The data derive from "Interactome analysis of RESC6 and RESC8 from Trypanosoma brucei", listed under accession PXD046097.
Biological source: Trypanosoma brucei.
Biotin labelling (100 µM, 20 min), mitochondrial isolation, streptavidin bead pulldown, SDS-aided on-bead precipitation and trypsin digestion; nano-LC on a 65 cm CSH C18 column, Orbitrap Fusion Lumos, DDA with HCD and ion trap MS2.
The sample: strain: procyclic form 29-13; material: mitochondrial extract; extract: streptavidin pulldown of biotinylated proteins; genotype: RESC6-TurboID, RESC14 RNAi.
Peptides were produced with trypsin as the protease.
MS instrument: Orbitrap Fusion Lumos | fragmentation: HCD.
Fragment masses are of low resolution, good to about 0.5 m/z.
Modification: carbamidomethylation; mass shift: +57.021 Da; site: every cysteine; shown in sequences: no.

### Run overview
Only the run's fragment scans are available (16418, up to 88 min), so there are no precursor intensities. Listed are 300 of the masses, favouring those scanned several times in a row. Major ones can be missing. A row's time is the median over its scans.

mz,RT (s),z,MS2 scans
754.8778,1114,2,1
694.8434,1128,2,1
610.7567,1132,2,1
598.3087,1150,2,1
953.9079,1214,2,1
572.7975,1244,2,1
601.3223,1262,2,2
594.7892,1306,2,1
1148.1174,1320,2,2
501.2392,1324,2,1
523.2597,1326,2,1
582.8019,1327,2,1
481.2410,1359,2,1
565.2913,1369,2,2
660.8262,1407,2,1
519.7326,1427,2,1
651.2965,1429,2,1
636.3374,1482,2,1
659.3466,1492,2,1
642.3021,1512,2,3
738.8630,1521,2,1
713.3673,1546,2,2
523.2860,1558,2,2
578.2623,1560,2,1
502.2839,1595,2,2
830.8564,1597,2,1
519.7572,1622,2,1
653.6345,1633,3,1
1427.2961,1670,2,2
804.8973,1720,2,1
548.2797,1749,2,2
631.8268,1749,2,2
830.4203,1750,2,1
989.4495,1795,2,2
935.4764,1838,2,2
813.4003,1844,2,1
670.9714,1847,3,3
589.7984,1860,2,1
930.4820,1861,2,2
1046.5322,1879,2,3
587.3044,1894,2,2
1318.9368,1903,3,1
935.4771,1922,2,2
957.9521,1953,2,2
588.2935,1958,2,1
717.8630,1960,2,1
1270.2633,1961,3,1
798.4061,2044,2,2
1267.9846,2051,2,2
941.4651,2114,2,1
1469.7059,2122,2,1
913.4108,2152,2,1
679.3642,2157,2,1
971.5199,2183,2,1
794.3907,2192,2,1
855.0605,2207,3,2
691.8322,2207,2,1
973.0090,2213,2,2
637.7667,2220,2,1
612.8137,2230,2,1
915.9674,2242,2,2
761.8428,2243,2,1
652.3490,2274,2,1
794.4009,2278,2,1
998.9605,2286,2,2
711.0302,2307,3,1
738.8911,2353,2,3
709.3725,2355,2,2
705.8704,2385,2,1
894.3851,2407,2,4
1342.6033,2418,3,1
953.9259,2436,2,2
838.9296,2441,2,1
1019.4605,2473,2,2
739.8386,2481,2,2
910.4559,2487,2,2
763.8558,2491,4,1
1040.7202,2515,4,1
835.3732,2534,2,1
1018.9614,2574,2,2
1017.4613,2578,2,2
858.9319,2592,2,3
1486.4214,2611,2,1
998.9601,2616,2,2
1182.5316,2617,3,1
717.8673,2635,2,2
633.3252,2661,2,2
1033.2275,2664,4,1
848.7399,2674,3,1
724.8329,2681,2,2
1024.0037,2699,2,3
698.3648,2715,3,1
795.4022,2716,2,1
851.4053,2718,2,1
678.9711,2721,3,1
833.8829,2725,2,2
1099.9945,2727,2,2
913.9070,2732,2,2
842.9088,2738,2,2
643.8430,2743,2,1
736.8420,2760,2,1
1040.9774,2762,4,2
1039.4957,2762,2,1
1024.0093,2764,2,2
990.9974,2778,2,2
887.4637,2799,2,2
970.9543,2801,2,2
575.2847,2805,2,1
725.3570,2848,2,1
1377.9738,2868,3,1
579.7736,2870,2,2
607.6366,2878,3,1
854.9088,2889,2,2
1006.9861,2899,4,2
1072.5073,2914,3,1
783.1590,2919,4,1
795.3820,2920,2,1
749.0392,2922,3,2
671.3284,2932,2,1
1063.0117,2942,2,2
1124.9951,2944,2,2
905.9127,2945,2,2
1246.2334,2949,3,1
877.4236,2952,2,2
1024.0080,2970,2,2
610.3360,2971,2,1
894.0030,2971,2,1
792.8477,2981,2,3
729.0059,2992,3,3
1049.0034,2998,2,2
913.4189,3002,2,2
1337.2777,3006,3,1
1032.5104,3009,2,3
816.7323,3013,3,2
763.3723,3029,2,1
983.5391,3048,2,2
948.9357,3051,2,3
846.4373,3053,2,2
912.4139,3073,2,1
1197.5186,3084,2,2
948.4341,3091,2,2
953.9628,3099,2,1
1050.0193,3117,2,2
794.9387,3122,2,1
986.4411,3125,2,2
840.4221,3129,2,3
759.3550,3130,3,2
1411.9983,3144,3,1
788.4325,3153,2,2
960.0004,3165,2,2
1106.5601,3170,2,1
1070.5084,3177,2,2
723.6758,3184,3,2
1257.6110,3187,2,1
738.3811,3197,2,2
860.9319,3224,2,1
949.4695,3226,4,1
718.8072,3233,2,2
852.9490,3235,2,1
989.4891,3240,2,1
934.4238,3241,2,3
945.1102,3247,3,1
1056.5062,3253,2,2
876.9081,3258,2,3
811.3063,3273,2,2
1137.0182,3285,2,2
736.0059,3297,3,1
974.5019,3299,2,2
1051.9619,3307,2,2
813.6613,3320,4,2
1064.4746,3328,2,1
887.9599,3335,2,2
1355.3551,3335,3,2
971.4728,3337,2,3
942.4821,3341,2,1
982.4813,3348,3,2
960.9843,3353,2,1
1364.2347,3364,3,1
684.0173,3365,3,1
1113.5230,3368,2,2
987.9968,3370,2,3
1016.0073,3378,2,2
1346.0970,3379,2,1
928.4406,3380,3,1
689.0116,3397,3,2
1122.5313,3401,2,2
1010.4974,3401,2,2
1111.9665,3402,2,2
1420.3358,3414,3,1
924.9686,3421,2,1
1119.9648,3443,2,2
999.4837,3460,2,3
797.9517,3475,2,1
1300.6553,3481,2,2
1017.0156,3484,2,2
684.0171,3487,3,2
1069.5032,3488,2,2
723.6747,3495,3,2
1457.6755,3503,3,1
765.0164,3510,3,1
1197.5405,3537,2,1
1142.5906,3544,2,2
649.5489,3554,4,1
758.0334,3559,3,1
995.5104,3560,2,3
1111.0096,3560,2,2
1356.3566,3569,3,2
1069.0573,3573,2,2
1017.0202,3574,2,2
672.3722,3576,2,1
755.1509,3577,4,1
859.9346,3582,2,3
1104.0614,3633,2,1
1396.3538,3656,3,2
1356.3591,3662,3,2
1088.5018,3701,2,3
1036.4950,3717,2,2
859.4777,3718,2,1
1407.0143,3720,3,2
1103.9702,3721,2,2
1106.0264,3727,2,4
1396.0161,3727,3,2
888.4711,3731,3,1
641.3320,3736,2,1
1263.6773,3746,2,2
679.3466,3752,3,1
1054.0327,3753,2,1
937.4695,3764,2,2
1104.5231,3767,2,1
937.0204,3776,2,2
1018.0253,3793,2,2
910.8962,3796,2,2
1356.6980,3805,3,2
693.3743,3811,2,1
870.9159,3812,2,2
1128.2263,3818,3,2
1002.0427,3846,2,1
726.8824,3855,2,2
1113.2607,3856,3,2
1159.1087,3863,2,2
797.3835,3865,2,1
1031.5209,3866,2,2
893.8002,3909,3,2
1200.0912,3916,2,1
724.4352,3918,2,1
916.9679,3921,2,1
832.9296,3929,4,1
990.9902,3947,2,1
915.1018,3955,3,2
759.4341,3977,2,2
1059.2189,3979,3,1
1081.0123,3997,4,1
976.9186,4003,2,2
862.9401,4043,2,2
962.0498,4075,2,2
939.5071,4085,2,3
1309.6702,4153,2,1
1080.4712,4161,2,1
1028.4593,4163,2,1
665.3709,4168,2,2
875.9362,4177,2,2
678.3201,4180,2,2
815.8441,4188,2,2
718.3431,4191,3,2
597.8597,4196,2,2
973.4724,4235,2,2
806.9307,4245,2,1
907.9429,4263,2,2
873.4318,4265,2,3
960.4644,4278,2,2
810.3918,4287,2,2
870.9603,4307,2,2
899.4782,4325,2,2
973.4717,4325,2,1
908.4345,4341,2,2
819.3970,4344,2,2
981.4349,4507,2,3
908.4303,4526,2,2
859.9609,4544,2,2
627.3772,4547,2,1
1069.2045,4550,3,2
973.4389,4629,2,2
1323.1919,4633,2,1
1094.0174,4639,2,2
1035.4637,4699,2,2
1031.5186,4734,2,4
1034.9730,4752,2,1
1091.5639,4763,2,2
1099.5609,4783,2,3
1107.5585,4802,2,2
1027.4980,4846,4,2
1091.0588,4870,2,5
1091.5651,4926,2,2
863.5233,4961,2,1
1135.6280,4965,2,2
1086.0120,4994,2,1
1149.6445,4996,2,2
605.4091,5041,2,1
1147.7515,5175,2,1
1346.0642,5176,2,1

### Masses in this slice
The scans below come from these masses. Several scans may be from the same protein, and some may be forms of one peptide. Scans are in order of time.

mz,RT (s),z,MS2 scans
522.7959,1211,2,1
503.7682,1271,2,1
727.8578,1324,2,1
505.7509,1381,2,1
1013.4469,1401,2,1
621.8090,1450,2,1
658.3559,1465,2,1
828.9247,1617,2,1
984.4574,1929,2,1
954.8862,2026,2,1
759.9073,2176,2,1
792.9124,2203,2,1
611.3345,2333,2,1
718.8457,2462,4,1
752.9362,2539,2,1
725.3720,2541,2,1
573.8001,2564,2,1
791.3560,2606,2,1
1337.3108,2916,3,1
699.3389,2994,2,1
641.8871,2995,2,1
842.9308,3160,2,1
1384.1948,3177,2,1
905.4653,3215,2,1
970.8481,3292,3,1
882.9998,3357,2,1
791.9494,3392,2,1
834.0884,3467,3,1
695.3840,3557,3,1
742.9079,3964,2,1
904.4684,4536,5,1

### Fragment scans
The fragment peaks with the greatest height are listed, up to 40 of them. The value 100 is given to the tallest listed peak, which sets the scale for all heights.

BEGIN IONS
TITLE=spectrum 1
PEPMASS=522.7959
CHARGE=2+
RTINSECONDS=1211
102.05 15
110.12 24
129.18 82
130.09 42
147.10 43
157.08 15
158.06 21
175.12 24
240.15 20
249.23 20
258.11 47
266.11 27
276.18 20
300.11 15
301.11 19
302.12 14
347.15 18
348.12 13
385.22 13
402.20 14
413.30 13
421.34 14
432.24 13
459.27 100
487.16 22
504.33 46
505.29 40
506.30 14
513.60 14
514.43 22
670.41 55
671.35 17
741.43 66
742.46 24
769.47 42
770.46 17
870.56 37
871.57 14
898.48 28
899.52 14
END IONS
Peaks accounted for:
147.10  y1 +K
276.18  y2 +E
432.24  y4 +GV
413.30  b3 +RQQ
670.41  b6 +ISG
769.47  b7 +V
898.48  b8 +E
129.18  a1
385.22  a3
671.35  b6 iso1
770.46  b7 iso1
899.52  b8 iso1
Putative peptide: RQQISGVEK (99%)

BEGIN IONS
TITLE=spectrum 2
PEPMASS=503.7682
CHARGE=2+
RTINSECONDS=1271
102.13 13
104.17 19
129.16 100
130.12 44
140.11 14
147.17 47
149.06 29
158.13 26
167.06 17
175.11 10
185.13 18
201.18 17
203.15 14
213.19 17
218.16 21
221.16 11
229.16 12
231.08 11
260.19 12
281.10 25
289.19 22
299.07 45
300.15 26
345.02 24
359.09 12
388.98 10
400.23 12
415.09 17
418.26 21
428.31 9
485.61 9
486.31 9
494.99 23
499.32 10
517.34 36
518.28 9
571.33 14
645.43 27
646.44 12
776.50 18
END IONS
Peaks accounted for:
147.17  y1 +K
218.16  y2 +A
289.19  y3 +A
418.26  y4 +E
517.34  y5 +V
645.43  y6 +K
776.50  y7 +M
388.98  y7^2
231.08  b2 +ET
129.16  y1-H2O
201.18  y2-NH3
400.23  y4-H2O
499.32  y5-H2O
213.19  b2-H2O
571.33  b5-H2O
102.13  a1
203.15  a2
494.99  precursor-H2O^2
104.17  M immonium
518.28  y5 iso1
646.44  y6 iso1
Putative peptide: ETMKVEAAK (99%)

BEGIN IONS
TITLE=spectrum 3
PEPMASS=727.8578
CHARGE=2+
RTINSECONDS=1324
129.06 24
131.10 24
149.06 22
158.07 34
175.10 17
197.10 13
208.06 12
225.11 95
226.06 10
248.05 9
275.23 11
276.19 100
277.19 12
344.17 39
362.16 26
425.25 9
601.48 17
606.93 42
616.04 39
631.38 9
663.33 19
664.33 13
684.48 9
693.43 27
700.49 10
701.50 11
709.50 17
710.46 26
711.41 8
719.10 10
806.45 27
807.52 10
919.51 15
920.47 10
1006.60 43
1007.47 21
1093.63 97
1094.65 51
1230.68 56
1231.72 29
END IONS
Peaks accounted for:
175.10  y1 +R
276.19  y2 +T
693.43  y6
806.45  y7 +I
919.51  y8 +I
1006.60  y9 +S
1093.63  y10 +S
1230.68  y11 +H
616.04  y11^2
684.48  y12^2 +H
225.11  b2 +SH
362.16  b3 +H
425.25  b8^2
606.93  y11-H2O^2
208.06  b2-NH3
344.17  b3-H2O
631.38  b6-H2O
197.10  a2
719.10  precursor-H2O^2
807.52  y7 iso1
920.47  y8 iso1
1007.47  y9 iso1
1094.65  y10 iso1
1231.72  y11 iso1
Putative peptide: SHHSSIISNTDTR (99%)

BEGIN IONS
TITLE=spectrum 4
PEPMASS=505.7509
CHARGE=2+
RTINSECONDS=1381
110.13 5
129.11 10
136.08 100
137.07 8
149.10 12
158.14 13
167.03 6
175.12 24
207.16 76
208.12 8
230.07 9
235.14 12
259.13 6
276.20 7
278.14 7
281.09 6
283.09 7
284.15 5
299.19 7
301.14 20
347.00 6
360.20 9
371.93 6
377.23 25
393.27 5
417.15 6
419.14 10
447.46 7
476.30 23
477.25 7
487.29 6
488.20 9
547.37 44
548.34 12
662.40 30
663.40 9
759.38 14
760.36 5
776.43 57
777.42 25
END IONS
Peaks accounted for:
175.12  y1 +R
276.20  y2 +T
377.23  y3 +T
476.30  y4 +V
547.37  y5 +A
662.40  y6 +D
776.43  y7 +N
235.14  b2 +AY
158.14  y1-NH3
259.13  y2-NH3
360.20  y3-NH3
759.38  y7-NH3
207.16  a2
136.08  Y immonium
477.25  y4 iso1
548.34  y5 iso1
663.40  y6 iso1
760.36  y7-NH3 iso1
777.42  y7 iso1
Putative peptide: AYNDAVTTR (99%)

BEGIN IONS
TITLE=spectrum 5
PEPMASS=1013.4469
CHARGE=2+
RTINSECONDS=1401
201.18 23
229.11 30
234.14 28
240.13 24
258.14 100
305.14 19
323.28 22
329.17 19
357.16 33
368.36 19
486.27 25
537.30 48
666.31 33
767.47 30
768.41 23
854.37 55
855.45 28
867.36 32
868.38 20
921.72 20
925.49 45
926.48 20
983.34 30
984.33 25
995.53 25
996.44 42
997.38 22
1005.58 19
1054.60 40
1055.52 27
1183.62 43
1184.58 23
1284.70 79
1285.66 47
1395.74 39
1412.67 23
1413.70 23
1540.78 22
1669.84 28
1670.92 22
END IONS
Peaks accounted for:
234.14  y2 +SK
537.30  y5 +SSE
666.31  y6 +E
767.47  y7 +T
854.37  y8 +S
925.49  y9 +A
1054.60  y10 +E
1183.62  y11 +E
1284.70  y12 +T
1412.67  y13 +Q
1540.78  y14 +Q
1669.84  y15 +E
258.14  b3 +GAE
357.16  b4 +V
486.27  b5 +E
240.13  b3-H2O
329.17  a4
855.45  y8 iso1
926.48  y9 iso1
1055.52  y10 iso1
1184.58  y11 iso1
1285.66  y12 iso1
1413.70  y13 iso1
1670.92  y15 iso1
Putative peptide: GAEVEQQTEEASTESSESK (99%)

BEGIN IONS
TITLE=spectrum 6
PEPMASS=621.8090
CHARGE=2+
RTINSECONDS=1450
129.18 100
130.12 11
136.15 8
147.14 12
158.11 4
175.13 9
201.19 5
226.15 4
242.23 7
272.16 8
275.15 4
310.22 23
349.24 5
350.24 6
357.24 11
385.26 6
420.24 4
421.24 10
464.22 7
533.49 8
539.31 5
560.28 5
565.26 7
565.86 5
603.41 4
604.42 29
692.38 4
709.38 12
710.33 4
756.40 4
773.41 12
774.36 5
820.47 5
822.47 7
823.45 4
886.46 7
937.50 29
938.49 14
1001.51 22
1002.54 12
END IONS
Peaks accounted for:
147.14  y1 +K
310.22  y2 +Y
773.41  y6
886.46  y7 +I
1001.51  y8 +D
565.26  y9^2 +K
242.23  b2 +IK
357.24  b3 +D
129.18  y1-H2O
756.40  y6-NH3
136.15  Y immonium
774.36  y6 iso1
1002.54  y8 iso1
Putative peptide: IKDISM[Oxidation]NDYK (99%)

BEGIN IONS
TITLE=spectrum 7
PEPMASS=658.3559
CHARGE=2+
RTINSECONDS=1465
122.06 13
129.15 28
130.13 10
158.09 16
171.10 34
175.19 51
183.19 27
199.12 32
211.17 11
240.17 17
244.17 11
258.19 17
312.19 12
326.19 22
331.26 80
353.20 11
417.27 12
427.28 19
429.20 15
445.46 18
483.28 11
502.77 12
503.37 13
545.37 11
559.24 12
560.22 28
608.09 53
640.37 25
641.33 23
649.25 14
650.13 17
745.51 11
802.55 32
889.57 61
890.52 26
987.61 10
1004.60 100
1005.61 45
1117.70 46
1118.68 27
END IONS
Peaks accounted for:
175.19  y1 +R
417.27  y3 +NK
545.37  y4 +Q
745.51  y6 +SL
802.55  y7 +G
889.57  y8 +S
445.46  y8^2
1004.60  y9 +D
502.77  y9^2
1117.70  y10 +I
608.09  y11^2 +P
199.12  b2 +TP
312.19  b3 +I
427.28  b4 +D
158.09  y1-NH3
987.61  y9-NH3
640.37  b7-H2O
171.10  a2
649.25  precursor-H2O^2
890.52  y8 iso1
1005.61  y9 iso1
1118.68  y10 iso1
Putative peptide: TPIDSGSLQNKR (99%)

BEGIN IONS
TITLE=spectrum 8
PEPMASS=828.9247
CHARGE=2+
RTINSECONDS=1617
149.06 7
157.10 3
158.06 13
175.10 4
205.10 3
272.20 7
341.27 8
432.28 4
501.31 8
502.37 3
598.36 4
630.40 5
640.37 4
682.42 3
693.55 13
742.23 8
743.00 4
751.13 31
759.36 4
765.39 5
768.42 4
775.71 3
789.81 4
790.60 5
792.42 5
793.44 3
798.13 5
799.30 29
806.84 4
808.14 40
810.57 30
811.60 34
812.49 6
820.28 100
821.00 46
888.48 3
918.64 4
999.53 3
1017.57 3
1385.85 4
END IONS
Peaks accounted for:
175.10  y1 +R
501.31  y5
630.40  y6 +E
759.36  y7 +E
888.48  y8 +E
1017.57  y9 +E
751.13  y13^2
640.37  b5
157.10  y1-H2O
158.06  y1-NH3
693.55  y12^2 or b12^2
820.28  precursor-H2O^2
502.37  y5 iso1
Putative peptide: RDVLREEEEATGPR (99%)

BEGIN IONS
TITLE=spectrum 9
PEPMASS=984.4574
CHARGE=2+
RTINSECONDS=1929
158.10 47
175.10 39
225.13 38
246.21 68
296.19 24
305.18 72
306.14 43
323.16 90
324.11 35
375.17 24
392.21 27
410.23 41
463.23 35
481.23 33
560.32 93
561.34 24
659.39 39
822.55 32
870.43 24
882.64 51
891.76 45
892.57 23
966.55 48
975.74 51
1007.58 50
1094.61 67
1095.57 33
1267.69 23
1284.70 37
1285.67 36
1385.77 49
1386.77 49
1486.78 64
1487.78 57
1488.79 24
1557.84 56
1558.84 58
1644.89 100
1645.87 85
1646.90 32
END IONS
Peaks accounted for: -
Putative peptide: no peptide assigned

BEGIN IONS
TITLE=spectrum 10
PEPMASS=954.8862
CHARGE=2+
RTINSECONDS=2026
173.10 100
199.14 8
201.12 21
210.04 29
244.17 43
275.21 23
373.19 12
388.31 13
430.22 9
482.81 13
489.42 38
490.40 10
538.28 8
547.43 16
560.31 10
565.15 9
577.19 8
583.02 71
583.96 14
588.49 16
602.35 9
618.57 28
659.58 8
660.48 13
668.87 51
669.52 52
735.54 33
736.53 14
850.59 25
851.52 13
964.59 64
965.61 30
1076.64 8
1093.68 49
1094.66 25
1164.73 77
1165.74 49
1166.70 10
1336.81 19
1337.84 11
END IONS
Peaks accounted for: -
Putative peptide: unknown

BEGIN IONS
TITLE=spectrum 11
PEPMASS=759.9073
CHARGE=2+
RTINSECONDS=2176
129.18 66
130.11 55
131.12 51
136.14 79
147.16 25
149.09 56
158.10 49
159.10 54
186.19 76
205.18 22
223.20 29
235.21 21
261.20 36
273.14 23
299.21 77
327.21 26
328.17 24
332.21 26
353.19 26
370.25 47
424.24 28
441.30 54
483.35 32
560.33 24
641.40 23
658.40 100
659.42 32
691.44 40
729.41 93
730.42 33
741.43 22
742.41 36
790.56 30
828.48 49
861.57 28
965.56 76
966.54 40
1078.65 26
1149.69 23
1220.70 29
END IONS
Peaks accounted for:
147.16  y1 +K
261.20  y2 +N
332.21  y3 +A
658.40  y6 +PND
729.41  y7 +A
828.48  y8 +V
965.56  y9 +H
483.35  y9^2
1078.65  y10 +I
1149.69  y11 +A
1220.70  y12 +A
186.19  b2 +NA
299.21  b3 +L
370.25  b4 +A
441.30  b5 +A
691.44  b7 +IH
790.56  b8 +V
861.57  b9 +A
129.18  y1-H2O
641.40  y6-NH3
353.19  b4-NH3
424.24  b5-NH3
158.10  a2
659.42  y6 iso1
730.42  y7 iso1
966.54  y9 iso1
Putative peptide: NALAAIHVAPNDANK (99%)

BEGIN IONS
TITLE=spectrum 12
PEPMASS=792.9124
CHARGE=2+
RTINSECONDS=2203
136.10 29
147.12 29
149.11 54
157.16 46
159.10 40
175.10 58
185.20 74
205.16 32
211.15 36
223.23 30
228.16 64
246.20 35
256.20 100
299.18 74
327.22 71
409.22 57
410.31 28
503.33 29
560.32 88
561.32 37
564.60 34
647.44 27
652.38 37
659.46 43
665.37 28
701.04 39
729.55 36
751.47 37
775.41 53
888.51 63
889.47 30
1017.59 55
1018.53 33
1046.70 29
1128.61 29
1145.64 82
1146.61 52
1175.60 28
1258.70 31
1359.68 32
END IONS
Peaks accounted for:
175.10  y1 +R
409.22  y3 +AY
652.38  y5 +QD
751.47  y6 +V
888.51  y7 +H
1017.59  y8 +E
1145.64  y9 +Q
1258.70  y10 +I
665.37  y11^2 +A
701.04  y12^2 +A
185.20  b2 +LA
256.20  b3 +A
327.22  b4 +A
1128.61  y9-NH3
157.16  a2
228.16  a3
136.10  Y immonium
889.47  y7 iso1
1018.53  y8 iso1
1146.61  y9 iso1
Putative peptide: LAAAIQEHVQDAYR (99%)

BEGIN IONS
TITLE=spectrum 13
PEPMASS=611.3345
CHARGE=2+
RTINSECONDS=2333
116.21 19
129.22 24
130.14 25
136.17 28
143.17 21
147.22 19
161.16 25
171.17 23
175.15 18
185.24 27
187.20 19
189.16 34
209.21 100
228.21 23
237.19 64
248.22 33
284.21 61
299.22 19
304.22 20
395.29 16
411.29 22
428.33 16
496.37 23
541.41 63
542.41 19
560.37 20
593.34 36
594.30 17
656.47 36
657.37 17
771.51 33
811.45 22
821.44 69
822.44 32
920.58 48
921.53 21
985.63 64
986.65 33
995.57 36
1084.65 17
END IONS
Peaks accounted for:
175.15  y1 +R
428.33  y4 +PVG
541.41  y5 +L
656.47  y6 +D
771.51  y7 +N[Deamidated]
985.63  y9 +TI
1084.65  y10 +V
237.19  b2 +HV
411.29  y4-NH3
209.21  a2
542.41  y5 iso1
657.37  y6 iso1
986.65  y9 iso1
Putative peptide: HVTIN[Deamidated]DLPVGR (95%)

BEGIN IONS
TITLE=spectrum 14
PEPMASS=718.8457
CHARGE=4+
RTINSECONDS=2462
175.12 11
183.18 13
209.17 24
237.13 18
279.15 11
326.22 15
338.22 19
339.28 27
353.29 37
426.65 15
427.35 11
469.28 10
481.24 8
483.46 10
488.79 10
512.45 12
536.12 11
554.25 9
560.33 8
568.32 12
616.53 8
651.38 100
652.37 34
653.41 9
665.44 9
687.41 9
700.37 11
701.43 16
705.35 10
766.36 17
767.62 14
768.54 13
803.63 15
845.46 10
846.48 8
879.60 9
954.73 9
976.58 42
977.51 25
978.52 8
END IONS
Peaks accounted for:
175.12  y1 +R
338.22  y2 +Y
554.25  y4 +SE
651.38  y5 +P
326.22  y5^2
766.36  y6 +D
976.58  y8 +PI
488.79  y8^2
954.73  y16^2
237.13  b2 +HV
481.24  b4 +DE
568.32  b5 +S
705.35  b6 +H
353.29  b6^2
426.65  b7^2 +F
483.46  b8^2 +L
512.45  b13^3
803.63  b14^2 +A
687.41  b6-H2O
209.17  a2
879.60  y7 or y22^3
652.37  y5 iso1
977.51  y8 iso1
Putative peptide: HVDESHFLTTTHEAYKPIDPSEYR (99%)

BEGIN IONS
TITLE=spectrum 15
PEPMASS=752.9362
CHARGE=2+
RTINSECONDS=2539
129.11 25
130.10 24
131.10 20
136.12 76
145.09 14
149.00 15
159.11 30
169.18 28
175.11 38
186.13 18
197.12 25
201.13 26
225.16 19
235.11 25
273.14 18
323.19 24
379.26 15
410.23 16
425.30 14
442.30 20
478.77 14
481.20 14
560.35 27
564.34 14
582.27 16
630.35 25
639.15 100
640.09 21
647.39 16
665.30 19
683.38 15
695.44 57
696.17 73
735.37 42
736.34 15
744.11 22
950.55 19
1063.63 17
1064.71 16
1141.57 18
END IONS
Peaks accounted for:
175.11  y1 +R
442.30  y4 +PVA
695.44  y6 +PR
639.15  y12^2
425.30  b4
1063.63  b10
950.55  y9-NH3
201.13  a2
744.11  precursor-H2O^2
Putative peptide: DIPVLTGNPRPVAR (99%)

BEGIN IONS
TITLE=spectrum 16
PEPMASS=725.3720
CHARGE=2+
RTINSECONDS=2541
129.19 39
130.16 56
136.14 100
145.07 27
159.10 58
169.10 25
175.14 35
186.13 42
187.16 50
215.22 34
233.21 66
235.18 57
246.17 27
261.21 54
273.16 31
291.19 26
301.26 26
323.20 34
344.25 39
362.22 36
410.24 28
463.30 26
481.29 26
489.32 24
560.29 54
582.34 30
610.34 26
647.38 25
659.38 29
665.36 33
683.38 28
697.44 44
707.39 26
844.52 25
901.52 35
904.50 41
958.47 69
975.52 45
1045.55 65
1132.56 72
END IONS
Peaks accounted for:
489.32  y4
904.50  y8
975.52  y9 +A
362.22  b3 +FLT
129.19  y1-H2O
344.25  b3-H2O
233.21  a2
261.21  y2 or b2
Putative peptide: FLTLASAEQNNNK (90%)

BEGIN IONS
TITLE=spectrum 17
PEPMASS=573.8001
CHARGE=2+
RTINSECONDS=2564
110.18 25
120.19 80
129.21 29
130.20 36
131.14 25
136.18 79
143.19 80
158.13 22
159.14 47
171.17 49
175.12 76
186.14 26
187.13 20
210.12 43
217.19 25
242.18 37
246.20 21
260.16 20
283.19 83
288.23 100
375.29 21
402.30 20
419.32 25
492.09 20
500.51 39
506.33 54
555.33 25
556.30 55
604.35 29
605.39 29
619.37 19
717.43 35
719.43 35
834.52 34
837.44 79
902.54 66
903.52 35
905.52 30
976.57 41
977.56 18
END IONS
Peaks accounted for:
175.12  y1 +R
419.32  y3 +PF
506.33  y4 +S
605.39  y5 +V
719.43  y6 +N
834.52  y7 +D
905.52  y8 +A
976.57  y9 +A
171.17  b2 +GI
242.18  b3 +A
158.13  y1-NH3
402.30  y3-NH3
143.19  a2
120.19  F immonium
977.56  y9 iso1
Putative peptide: GIAADNVSPFR (99%)

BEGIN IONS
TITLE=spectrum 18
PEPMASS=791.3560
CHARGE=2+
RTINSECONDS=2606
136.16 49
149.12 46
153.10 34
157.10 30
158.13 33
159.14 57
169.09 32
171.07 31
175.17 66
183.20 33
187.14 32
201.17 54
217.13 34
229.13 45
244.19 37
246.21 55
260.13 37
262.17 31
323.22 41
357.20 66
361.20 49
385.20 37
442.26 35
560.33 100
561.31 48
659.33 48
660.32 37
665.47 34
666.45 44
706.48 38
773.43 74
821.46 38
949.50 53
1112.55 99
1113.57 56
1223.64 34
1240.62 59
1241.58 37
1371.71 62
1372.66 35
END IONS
Peaks accounted for:
175.17  y1 +R
361.20  y2 +W
706.48  y5 +ESE
821.46  y6 +D
949.50  y7 +Q
1112.55  y8 +Y
1240.62  y9 +Q
1371.71  y10 +M
157.10  y1-H2O
183.20  a2
136.16  Y immonium
159.14  W immonium
1113.57  y8 iso1
1241.58  y9 iso1
1372.66  y10 iso1
Putative peptide: IPMQYQDESEWR (99%)

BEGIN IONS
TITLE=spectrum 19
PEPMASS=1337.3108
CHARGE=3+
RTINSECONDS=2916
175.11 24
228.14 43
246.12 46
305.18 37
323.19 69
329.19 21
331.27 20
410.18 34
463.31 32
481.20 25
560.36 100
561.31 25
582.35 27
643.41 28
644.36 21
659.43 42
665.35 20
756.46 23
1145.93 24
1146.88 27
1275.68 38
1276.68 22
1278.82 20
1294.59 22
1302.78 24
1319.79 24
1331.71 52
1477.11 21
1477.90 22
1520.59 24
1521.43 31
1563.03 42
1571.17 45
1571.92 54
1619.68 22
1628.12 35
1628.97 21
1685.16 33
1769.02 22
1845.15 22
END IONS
Peaks accounted for:
1278.82  y12
1146.88  y20^2
1275.68  y23^2 +GAE
1571.17  y29^2
323.19  b3 +NAH
410.18  b4 +S
481.20  b5 +A
582.35  b6 +T
305.18  b3-H2O
463.31  b5-H2O
665.35  b7-H2O
1331.71  precursor-H2O^3
Putative peptide: NAHSATTWSGQYVGGAEARINTQW[Dioxidation]LLTSGTTEANAWK (25%); or NAHSATTWSGQYVGGAEARINTQWLLTSGTTEANAW[Dioxidation]K (10%)
The fragments leave the site open.

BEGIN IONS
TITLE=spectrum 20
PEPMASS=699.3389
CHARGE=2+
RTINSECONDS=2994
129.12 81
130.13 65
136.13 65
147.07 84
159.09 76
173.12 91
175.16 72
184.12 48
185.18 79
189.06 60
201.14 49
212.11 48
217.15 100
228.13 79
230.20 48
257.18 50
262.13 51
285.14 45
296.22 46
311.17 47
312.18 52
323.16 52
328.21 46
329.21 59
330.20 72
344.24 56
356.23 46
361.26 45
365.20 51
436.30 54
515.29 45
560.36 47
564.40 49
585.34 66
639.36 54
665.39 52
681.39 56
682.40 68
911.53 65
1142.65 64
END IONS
Peaks accounted for: -
Putative peptide: unassigned

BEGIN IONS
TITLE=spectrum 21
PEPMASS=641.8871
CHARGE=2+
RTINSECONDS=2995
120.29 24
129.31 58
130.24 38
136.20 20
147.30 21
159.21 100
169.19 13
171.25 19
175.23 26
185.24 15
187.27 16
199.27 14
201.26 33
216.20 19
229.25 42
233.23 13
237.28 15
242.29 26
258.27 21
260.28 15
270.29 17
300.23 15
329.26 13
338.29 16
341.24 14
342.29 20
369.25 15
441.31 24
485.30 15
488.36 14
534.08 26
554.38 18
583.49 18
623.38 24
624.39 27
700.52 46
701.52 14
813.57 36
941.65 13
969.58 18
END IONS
Peaks accounted for:
147.30  y1 +K
260.28  y2 +L
488.36  y4 +EV
700.52  y6 +PD
813.57  y7 +L
941.65  y8 +K
229.25  b2 +VE
342.29  b3 +L
583.49  b5 +KL
129.31  y1-H2O
242.29  y2-H2O
201.26  a2
701.52  y6 iso1
Putative peptide: VELKLPDEVLK (99%)

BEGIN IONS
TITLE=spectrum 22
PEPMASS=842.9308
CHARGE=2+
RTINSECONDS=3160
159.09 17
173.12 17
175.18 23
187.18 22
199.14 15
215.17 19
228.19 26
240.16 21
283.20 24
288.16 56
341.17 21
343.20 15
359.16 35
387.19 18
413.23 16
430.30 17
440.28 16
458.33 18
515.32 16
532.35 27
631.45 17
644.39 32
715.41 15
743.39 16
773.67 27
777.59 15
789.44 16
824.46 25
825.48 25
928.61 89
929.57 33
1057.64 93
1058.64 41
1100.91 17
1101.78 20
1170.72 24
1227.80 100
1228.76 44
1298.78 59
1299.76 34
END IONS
Peaks accounted for:
175.18  y1 +R
532.35  y6
631.45  y7 +V
928.61  y10 +SPL
1057.64  y11 +E
1170.72  y12 +L
1227.80  y13 +G
1298.78  y14 +A
173.12  b2 +GD
288.16  b3 +D
387.19  b4 +V
458.33  b5 +A
515.32  b6 +G
215.17  y2-NH3
824.46  y9-NH3
440.28  b5-H2O
359.16  a4
430.30  a5
929.57  y10 iso1
1058.64  y11 iso1
1228.76  y13 iso1
1299.76  y14 iso1
Putative peptide: GDDVAGLESPLVSAAAGR (99%)

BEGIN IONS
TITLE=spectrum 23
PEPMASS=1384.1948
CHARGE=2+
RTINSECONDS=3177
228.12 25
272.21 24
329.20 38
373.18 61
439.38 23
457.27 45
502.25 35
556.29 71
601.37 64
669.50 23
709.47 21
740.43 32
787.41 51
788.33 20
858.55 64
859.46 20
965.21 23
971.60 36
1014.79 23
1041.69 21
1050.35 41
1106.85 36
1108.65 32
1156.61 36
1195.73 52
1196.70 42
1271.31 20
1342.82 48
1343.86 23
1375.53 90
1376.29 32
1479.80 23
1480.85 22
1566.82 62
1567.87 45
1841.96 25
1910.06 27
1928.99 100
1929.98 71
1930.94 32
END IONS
Peaks accounted for:
272.21  y2 +PR
373.18  y3 +T
502.25  y4 +E
601.37  y5 +V
787.41  y6 +W
858.55  y7 +A
971.60  y8 +L
1108.65  y9 +H
1195.73  y10 +S
1342.82  y11 +F
1479.80  y12 +H
1566.82  y13 +S
1841.96  y15 +CD
1928.99  y16 +S
965.21  y16^2
1014.79  y17^2 +V
1050.35  y18^2 +A
1106.85  y19^2 +I
228.12  b2 +LN
329.20  b3 +T
457.27  b4 +Q
556.29  b5 +V
669.50  b6 +I
740.43  b7 +A
1910.06  b17
439.38  b4-H2O
1375.53  precursor-H2O^2
788.33  y6 iso1
859.46  y7 iso1
1196.70  y10 iso1
1343.86  y11 iso1
1480.85  y12 iso1
1567.87  y13 iso1
1929.98  y16 iso1
Putative peptide: LNTQVIAVSCDSHFSHLAWVETPR (99%)

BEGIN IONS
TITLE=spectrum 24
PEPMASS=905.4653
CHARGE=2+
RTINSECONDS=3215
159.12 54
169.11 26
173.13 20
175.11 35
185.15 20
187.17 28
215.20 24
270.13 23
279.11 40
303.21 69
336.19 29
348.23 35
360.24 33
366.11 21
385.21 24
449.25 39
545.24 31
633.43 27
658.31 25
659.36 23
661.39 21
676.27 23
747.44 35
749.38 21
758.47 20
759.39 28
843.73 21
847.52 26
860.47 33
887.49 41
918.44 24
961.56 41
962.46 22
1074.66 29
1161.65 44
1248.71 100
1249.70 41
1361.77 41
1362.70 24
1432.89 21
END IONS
Peaks accounted for:
175.11  y1 +R
303.21  y2 +Q
676.27  y5 +EED
747.44  y6 +A
860.47  y7 +L
961.56  y8 +T
1074.66  y9 +L
1161.65  y10 +S
1248.71  y11 +S
1361.77  y12 +I
1432.89  y13 +A
215.20  b2 +IT
449.25  b4 +YA
658.31  y5-H2O
360.24  b3-H2O
187.17  a2
962.46  y8 iso1
1249.70  y11 iso1
1362.70  y12 iso1
Putative peptide: ITYAISSLTLAEEDQR (99%)

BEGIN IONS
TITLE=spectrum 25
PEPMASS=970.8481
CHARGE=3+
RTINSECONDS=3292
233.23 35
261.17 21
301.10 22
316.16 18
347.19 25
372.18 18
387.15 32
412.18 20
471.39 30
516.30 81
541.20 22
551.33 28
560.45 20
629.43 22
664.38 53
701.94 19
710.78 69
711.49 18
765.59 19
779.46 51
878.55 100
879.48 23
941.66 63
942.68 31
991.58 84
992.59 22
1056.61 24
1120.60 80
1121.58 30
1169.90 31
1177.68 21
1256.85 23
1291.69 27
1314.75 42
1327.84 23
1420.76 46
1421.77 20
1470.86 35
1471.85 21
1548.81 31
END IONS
Peaks accounted for:
516.30  y5
629.43  y6 +L
941.66  y9 +PSK
471.39  y9^2
1056.61  y10 +D
1256.85  y12 +SI
1327.84  y13 +A
664.38  y13^2
347.19  b3 +AFQ
1314.75  b12
1470.86  b14 +VG
779.46  b7-H2O
1169.90  y11 or y23^2
1471.85  b14 iso1
Putative peptide: AFQLLHSETATDVGIASIDPSKLPGQSK (90%)

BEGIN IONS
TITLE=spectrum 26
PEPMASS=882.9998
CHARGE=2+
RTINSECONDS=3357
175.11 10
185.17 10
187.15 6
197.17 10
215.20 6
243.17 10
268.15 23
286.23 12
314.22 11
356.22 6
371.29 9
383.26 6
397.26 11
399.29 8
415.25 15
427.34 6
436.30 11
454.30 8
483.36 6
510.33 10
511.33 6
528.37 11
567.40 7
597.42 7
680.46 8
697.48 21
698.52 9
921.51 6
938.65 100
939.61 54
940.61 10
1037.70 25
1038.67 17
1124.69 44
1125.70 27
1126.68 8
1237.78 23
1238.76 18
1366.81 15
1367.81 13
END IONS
Peaks accounted for:
175.11  y1 +R
697.48  y7
938.65  y10 +GPS
1037.70  y11 +V
1124.69  y12 +S
1237.78  y13 +L
1366.81  y14 +E
215.20  b2 +LT
286.23  b3 +A
399.29  b4 +L
528.37  b5 +E
680.46  y7-NH3
921.51  y10-NH3
197.17  b2-H2O
268.15  b3-H2O
510.33  b5-H2O
187.15  a2
371.29  a4
698.52  y7 iso1
939.61  y10 iso1
1038.67  y11 iso1
1125.70  y12 iso1
1238.76  y13 iso1
1367.81  y14 iso1
Putative peptide: LTALELSVGPSPGPSALR (99%)

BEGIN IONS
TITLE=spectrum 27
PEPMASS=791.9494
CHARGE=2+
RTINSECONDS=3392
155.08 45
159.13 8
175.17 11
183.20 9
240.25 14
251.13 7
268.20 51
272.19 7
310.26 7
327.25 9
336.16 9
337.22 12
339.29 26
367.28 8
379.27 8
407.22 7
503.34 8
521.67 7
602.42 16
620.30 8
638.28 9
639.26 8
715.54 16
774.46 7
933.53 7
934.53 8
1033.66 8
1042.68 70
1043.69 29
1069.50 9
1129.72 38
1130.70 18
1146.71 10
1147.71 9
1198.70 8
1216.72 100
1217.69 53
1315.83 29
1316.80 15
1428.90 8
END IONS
Peaks accounted for:
175.17  y1 +R
602.42  y5
715.54  y6 +L
1042.68  y9 +PTE
521.67  y9^2
1129.72  y10 +S
1216.72  y11 +S
1315.83  y12 +V
1428.90  y13 +L
155.08  b2 +GP
268.20  b3 +L
367.28  b4 +V
638.28  b7 +SSP
1198.70  y11-H2O
251.13  b3-NH3
620.30  b7-H2O
240.25  a3
339.29  a4
1043.69  y9 iso1
1130.70  y10 iso1
1217.69  y11 iso1
1316.80  y12 iso1
Putative peptide: GPLVSSPTELSLNLR (99%)

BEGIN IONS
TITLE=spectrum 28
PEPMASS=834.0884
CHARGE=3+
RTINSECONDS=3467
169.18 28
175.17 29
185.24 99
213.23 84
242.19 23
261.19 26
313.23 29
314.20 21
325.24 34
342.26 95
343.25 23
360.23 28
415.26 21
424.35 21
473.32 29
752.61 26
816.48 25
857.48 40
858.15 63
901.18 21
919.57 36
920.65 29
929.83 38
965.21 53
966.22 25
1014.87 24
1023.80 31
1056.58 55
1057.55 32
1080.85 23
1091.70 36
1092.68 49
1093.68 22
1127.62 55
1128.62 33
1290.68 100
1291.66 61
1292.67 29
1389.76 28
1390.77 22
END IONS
Peaks accounted for:
175.17  y1 +R
919.57  y7
1056.58  y8 +H
1127.62  y9 +A
1290.68  y10 +Y
1389.76  y11 +V
752.61  y12^2 +N
857.48  y14^2 +PL
901.18  y15^2 +S
929.83  y16^2 +G
965.21  y17^2 +A
1014.87  y18^2 +V
213.23  b2 +LV
342.26  b3 +E
473.32  b4 +M
185.24  a2
1057.55  y8 iso1
1128.62  y9 iso1
1291.66  y10 iso1
1390.77  y11 iso1
Putative peptide: LVEMVAGSPLNVYAHNIECVER (99%)

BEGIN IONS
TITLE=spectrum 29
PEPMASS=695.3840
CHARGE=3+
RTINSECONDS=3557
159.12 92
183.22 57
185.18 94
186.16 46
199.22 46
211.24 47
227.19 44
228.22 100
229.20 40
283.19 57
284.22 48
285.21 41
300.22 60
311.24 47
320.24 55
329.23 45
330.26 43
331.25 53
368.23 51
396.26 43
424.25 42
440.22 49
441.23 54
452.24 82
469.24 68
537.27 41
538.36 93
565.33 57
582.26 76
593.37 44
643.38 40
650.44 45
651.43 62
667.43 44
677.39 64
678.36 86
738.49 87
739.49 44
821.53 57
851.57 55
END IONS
Peaks accounted for:
441.23  y3 +HER
538.36  y4 +P
651.43  y5 +L
738.49  y6 +S
851.57  y7 +L
159.12  b2 +SA
593.37  b6
821.53  b8 +EV
739.49  y6 iso1
Putative peptide: SAIHALEVLNNALSLPHER (99%)

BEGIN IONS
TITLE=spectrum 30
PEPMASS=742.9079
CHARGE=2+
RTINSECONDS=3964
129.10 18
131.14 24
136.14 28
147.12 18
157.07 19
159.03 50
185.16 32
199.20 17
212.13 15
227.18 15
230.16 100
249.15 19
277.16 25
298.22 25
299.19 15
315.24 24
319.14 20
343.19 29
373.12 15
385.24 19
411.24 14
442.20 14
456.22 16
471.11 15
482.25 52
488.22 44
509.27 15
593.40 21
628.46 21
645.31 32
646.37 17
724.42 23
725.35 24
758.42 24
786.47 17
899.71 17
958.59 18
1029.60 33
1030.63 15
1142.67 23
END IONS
Peaks accounted for:
147.12  y1 +K
319.14  y3 +GD
482.25  y4 +Y
645.31  y5 +Y
758.42  y6 +L
958.59  y8 +TV
1029.60  y9 +A
1142.67  y10 +L
159.03  b2 +SA
230.16  b3 +A
343.19  b4 +L
456.22  b5 +L
129.10  y1-H2O
212.13  b3-H2O
509.27  b6-H2O
131.14  a2
315.24  a4
628.46  b7 or y11^2
136.14  Y immonium
646.37  y5 iso1
1030.63  y9 iso1
Putative peptide: SAALLATVLYYGDK (99%)

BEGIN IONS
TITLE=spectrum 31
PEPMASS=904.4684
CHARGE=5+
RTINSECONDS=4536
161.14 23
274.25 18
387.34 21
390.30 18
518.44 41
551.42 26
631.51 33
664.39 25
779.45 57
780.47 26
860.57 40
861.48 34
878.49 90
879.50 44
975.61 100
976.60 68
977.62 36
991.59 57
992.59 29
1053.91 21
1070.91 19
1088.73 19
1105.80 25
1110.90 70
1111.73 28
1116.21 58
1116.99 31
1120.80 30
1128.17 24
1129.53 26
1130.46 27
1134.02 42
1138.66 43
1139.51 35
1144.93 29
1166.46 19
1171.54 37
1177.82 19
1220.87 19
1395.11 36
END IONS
Peaks accounted for: -
Putative peptide: unknown

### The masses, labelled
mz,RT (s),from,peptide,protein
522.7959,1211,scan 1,RQQISGVEK,Tb07.22O10.540
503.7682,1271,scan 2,ETMKVEAAK,Tb08.26N11.460
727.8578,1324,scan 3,SHHSSIISNTDTR,RNA-editing substrate-binding complex 6 protein domain-containing protein (Q381B6)
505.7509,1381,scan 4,AYNDAVTTR,Tb04.1D20.320
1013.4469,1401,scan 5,GAEVEQQTEEASTESSESK,Tb04.1D20.320
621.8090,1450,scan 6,IKDISM[Oxidation]NDYK,Tb08.26N11.460
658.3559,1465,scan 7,TPIDSGSLQNKR,Tb07.22O10.540
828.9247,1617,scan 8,RDVLREEEEATGPR,Microtubule-associated protein 2 (Q4FKN8)
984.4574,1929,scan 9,not assigned,-
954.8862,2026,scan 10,not assigned,-
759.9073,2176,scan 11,NALAAIHVAPNDANK,28H13.250
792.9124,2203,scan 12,LAAAIQEHVQDAYR,"30S Ribosomal protein S17, putative (Q38DP8)"
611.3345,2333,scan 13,HVTIN[Deamidated]DLPVGR,Tb08.26N11.460
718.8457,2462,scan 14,HVDESHFLTTTHEAYKPIDPSEYR,Microtubule-associated protein 2 (Q4FKN8)
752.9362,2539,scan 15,DIPVLTGNPRPVAR,Uncharacterized protein (Q585A6)
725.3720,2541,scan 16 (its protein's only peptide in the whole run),FLTLASAEQNNNK,Tb03.3K10.230 (rests on one peptide)
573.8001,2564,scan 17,GIAADNVSPFR,Tb07.22O10.540
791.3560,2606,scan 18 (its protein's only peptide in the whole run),IPMQYQDESEWR,Tb05.27M3.440 (rests on one peptide)
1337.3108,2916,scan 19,NAHSATTWSGQYVGGAEARINTQW[Dioxidation]LLTSGTTEANAWK (only a guess),"Streptavidin (P22629) of Streptomyces avidinii, a contaminant, if the peptide is right"
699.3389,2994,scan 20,not assigned,-
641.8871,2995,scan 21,VELKLPDEVLK,Large ribosomal subunit protein uL29m (Q38EM7)
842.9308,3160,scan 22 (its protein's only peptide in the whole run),GDDVAGLESPLVSAAAGR,30M24.105 (rests on one peptide)
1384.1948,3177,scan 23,LNTQVIAVSCDSHFSHLAWVETPR,Tb08.26N11.460
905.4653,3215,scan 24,ITYAISSLTLAEEDQR,Uncharacterized protein (Q383Q9)
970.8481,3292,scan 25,AFQLLHSETATDVGIASIDPSKLPGQSK,28H13.250
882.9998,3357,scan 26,LTALELSVGPSPGPSALR,RNA-editing substrate-binding complex 6 protein domain-containing protein (Q381B6)
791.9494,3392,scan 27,GPLVSSPTELSLNLR,Tb03.1J15.780
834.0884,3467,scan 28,LVEMVAGSPLNVYAHNIECVER,Tb10.61.1530
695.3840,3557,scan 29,SAIHALEVLNNALSLPHER,Tb03.27C5.550
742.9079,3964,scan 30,SAALLATVLYYGDK,Tb03.27C5.550
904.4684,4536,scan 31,not assigned,-

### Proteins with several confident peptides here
- Scans 1, 7 and 17: 3 peptides of Uncharacterized protein (Tb07.22O10.540, Q57XM5). These scans cover residues 78-88, 253-264 and 421-429 of its 703 residues.
- Scans 2, 6, 13 and 23: 4 peptides of thioredoxin-dependent peroxiredoxin (Tb08.26N11.460, D6XKT6). These scans cover residues 55-64, 98-121, 170-180 and 211-219 of its 226 residues.
- Scans 3 and 26: 2 peptides of RNA-editing substrate-binding complex 6 protein domain-containing protein (Tb11.01.8430, Q381B6). These scans cover residues 32-49 and 809-821 of its 963 residues.
- Scans 4 and 5: 2 peptides of ATP-dependent zinc metallopeptidase, putative (Tb04.1D20.320, Q57Y25). These scans cover residues 209-217 and 510-528 of its 877 residues.
- Scans 8 and 14: 2 peptides of Microtubule-associated protein 2 (Tb10.v4.0052, Q4FKN8). These scans cover residues 19-42 and 2627-2640 of its 4880 residues.
- Scans 11 and 25: 2 peptides of RESC1/2 CYTH-like domain-containing protein (28H13.250, Q586X1). These scans cover residues 174-201 and 204-218 of its 492 residues.
- Scans 29 and 30: 2 peptides of Uncharacterized protein (Tb03.27C5.550, Q57ZK7). These scans cover residues 113-131 and 158-171 of its 1031 residues.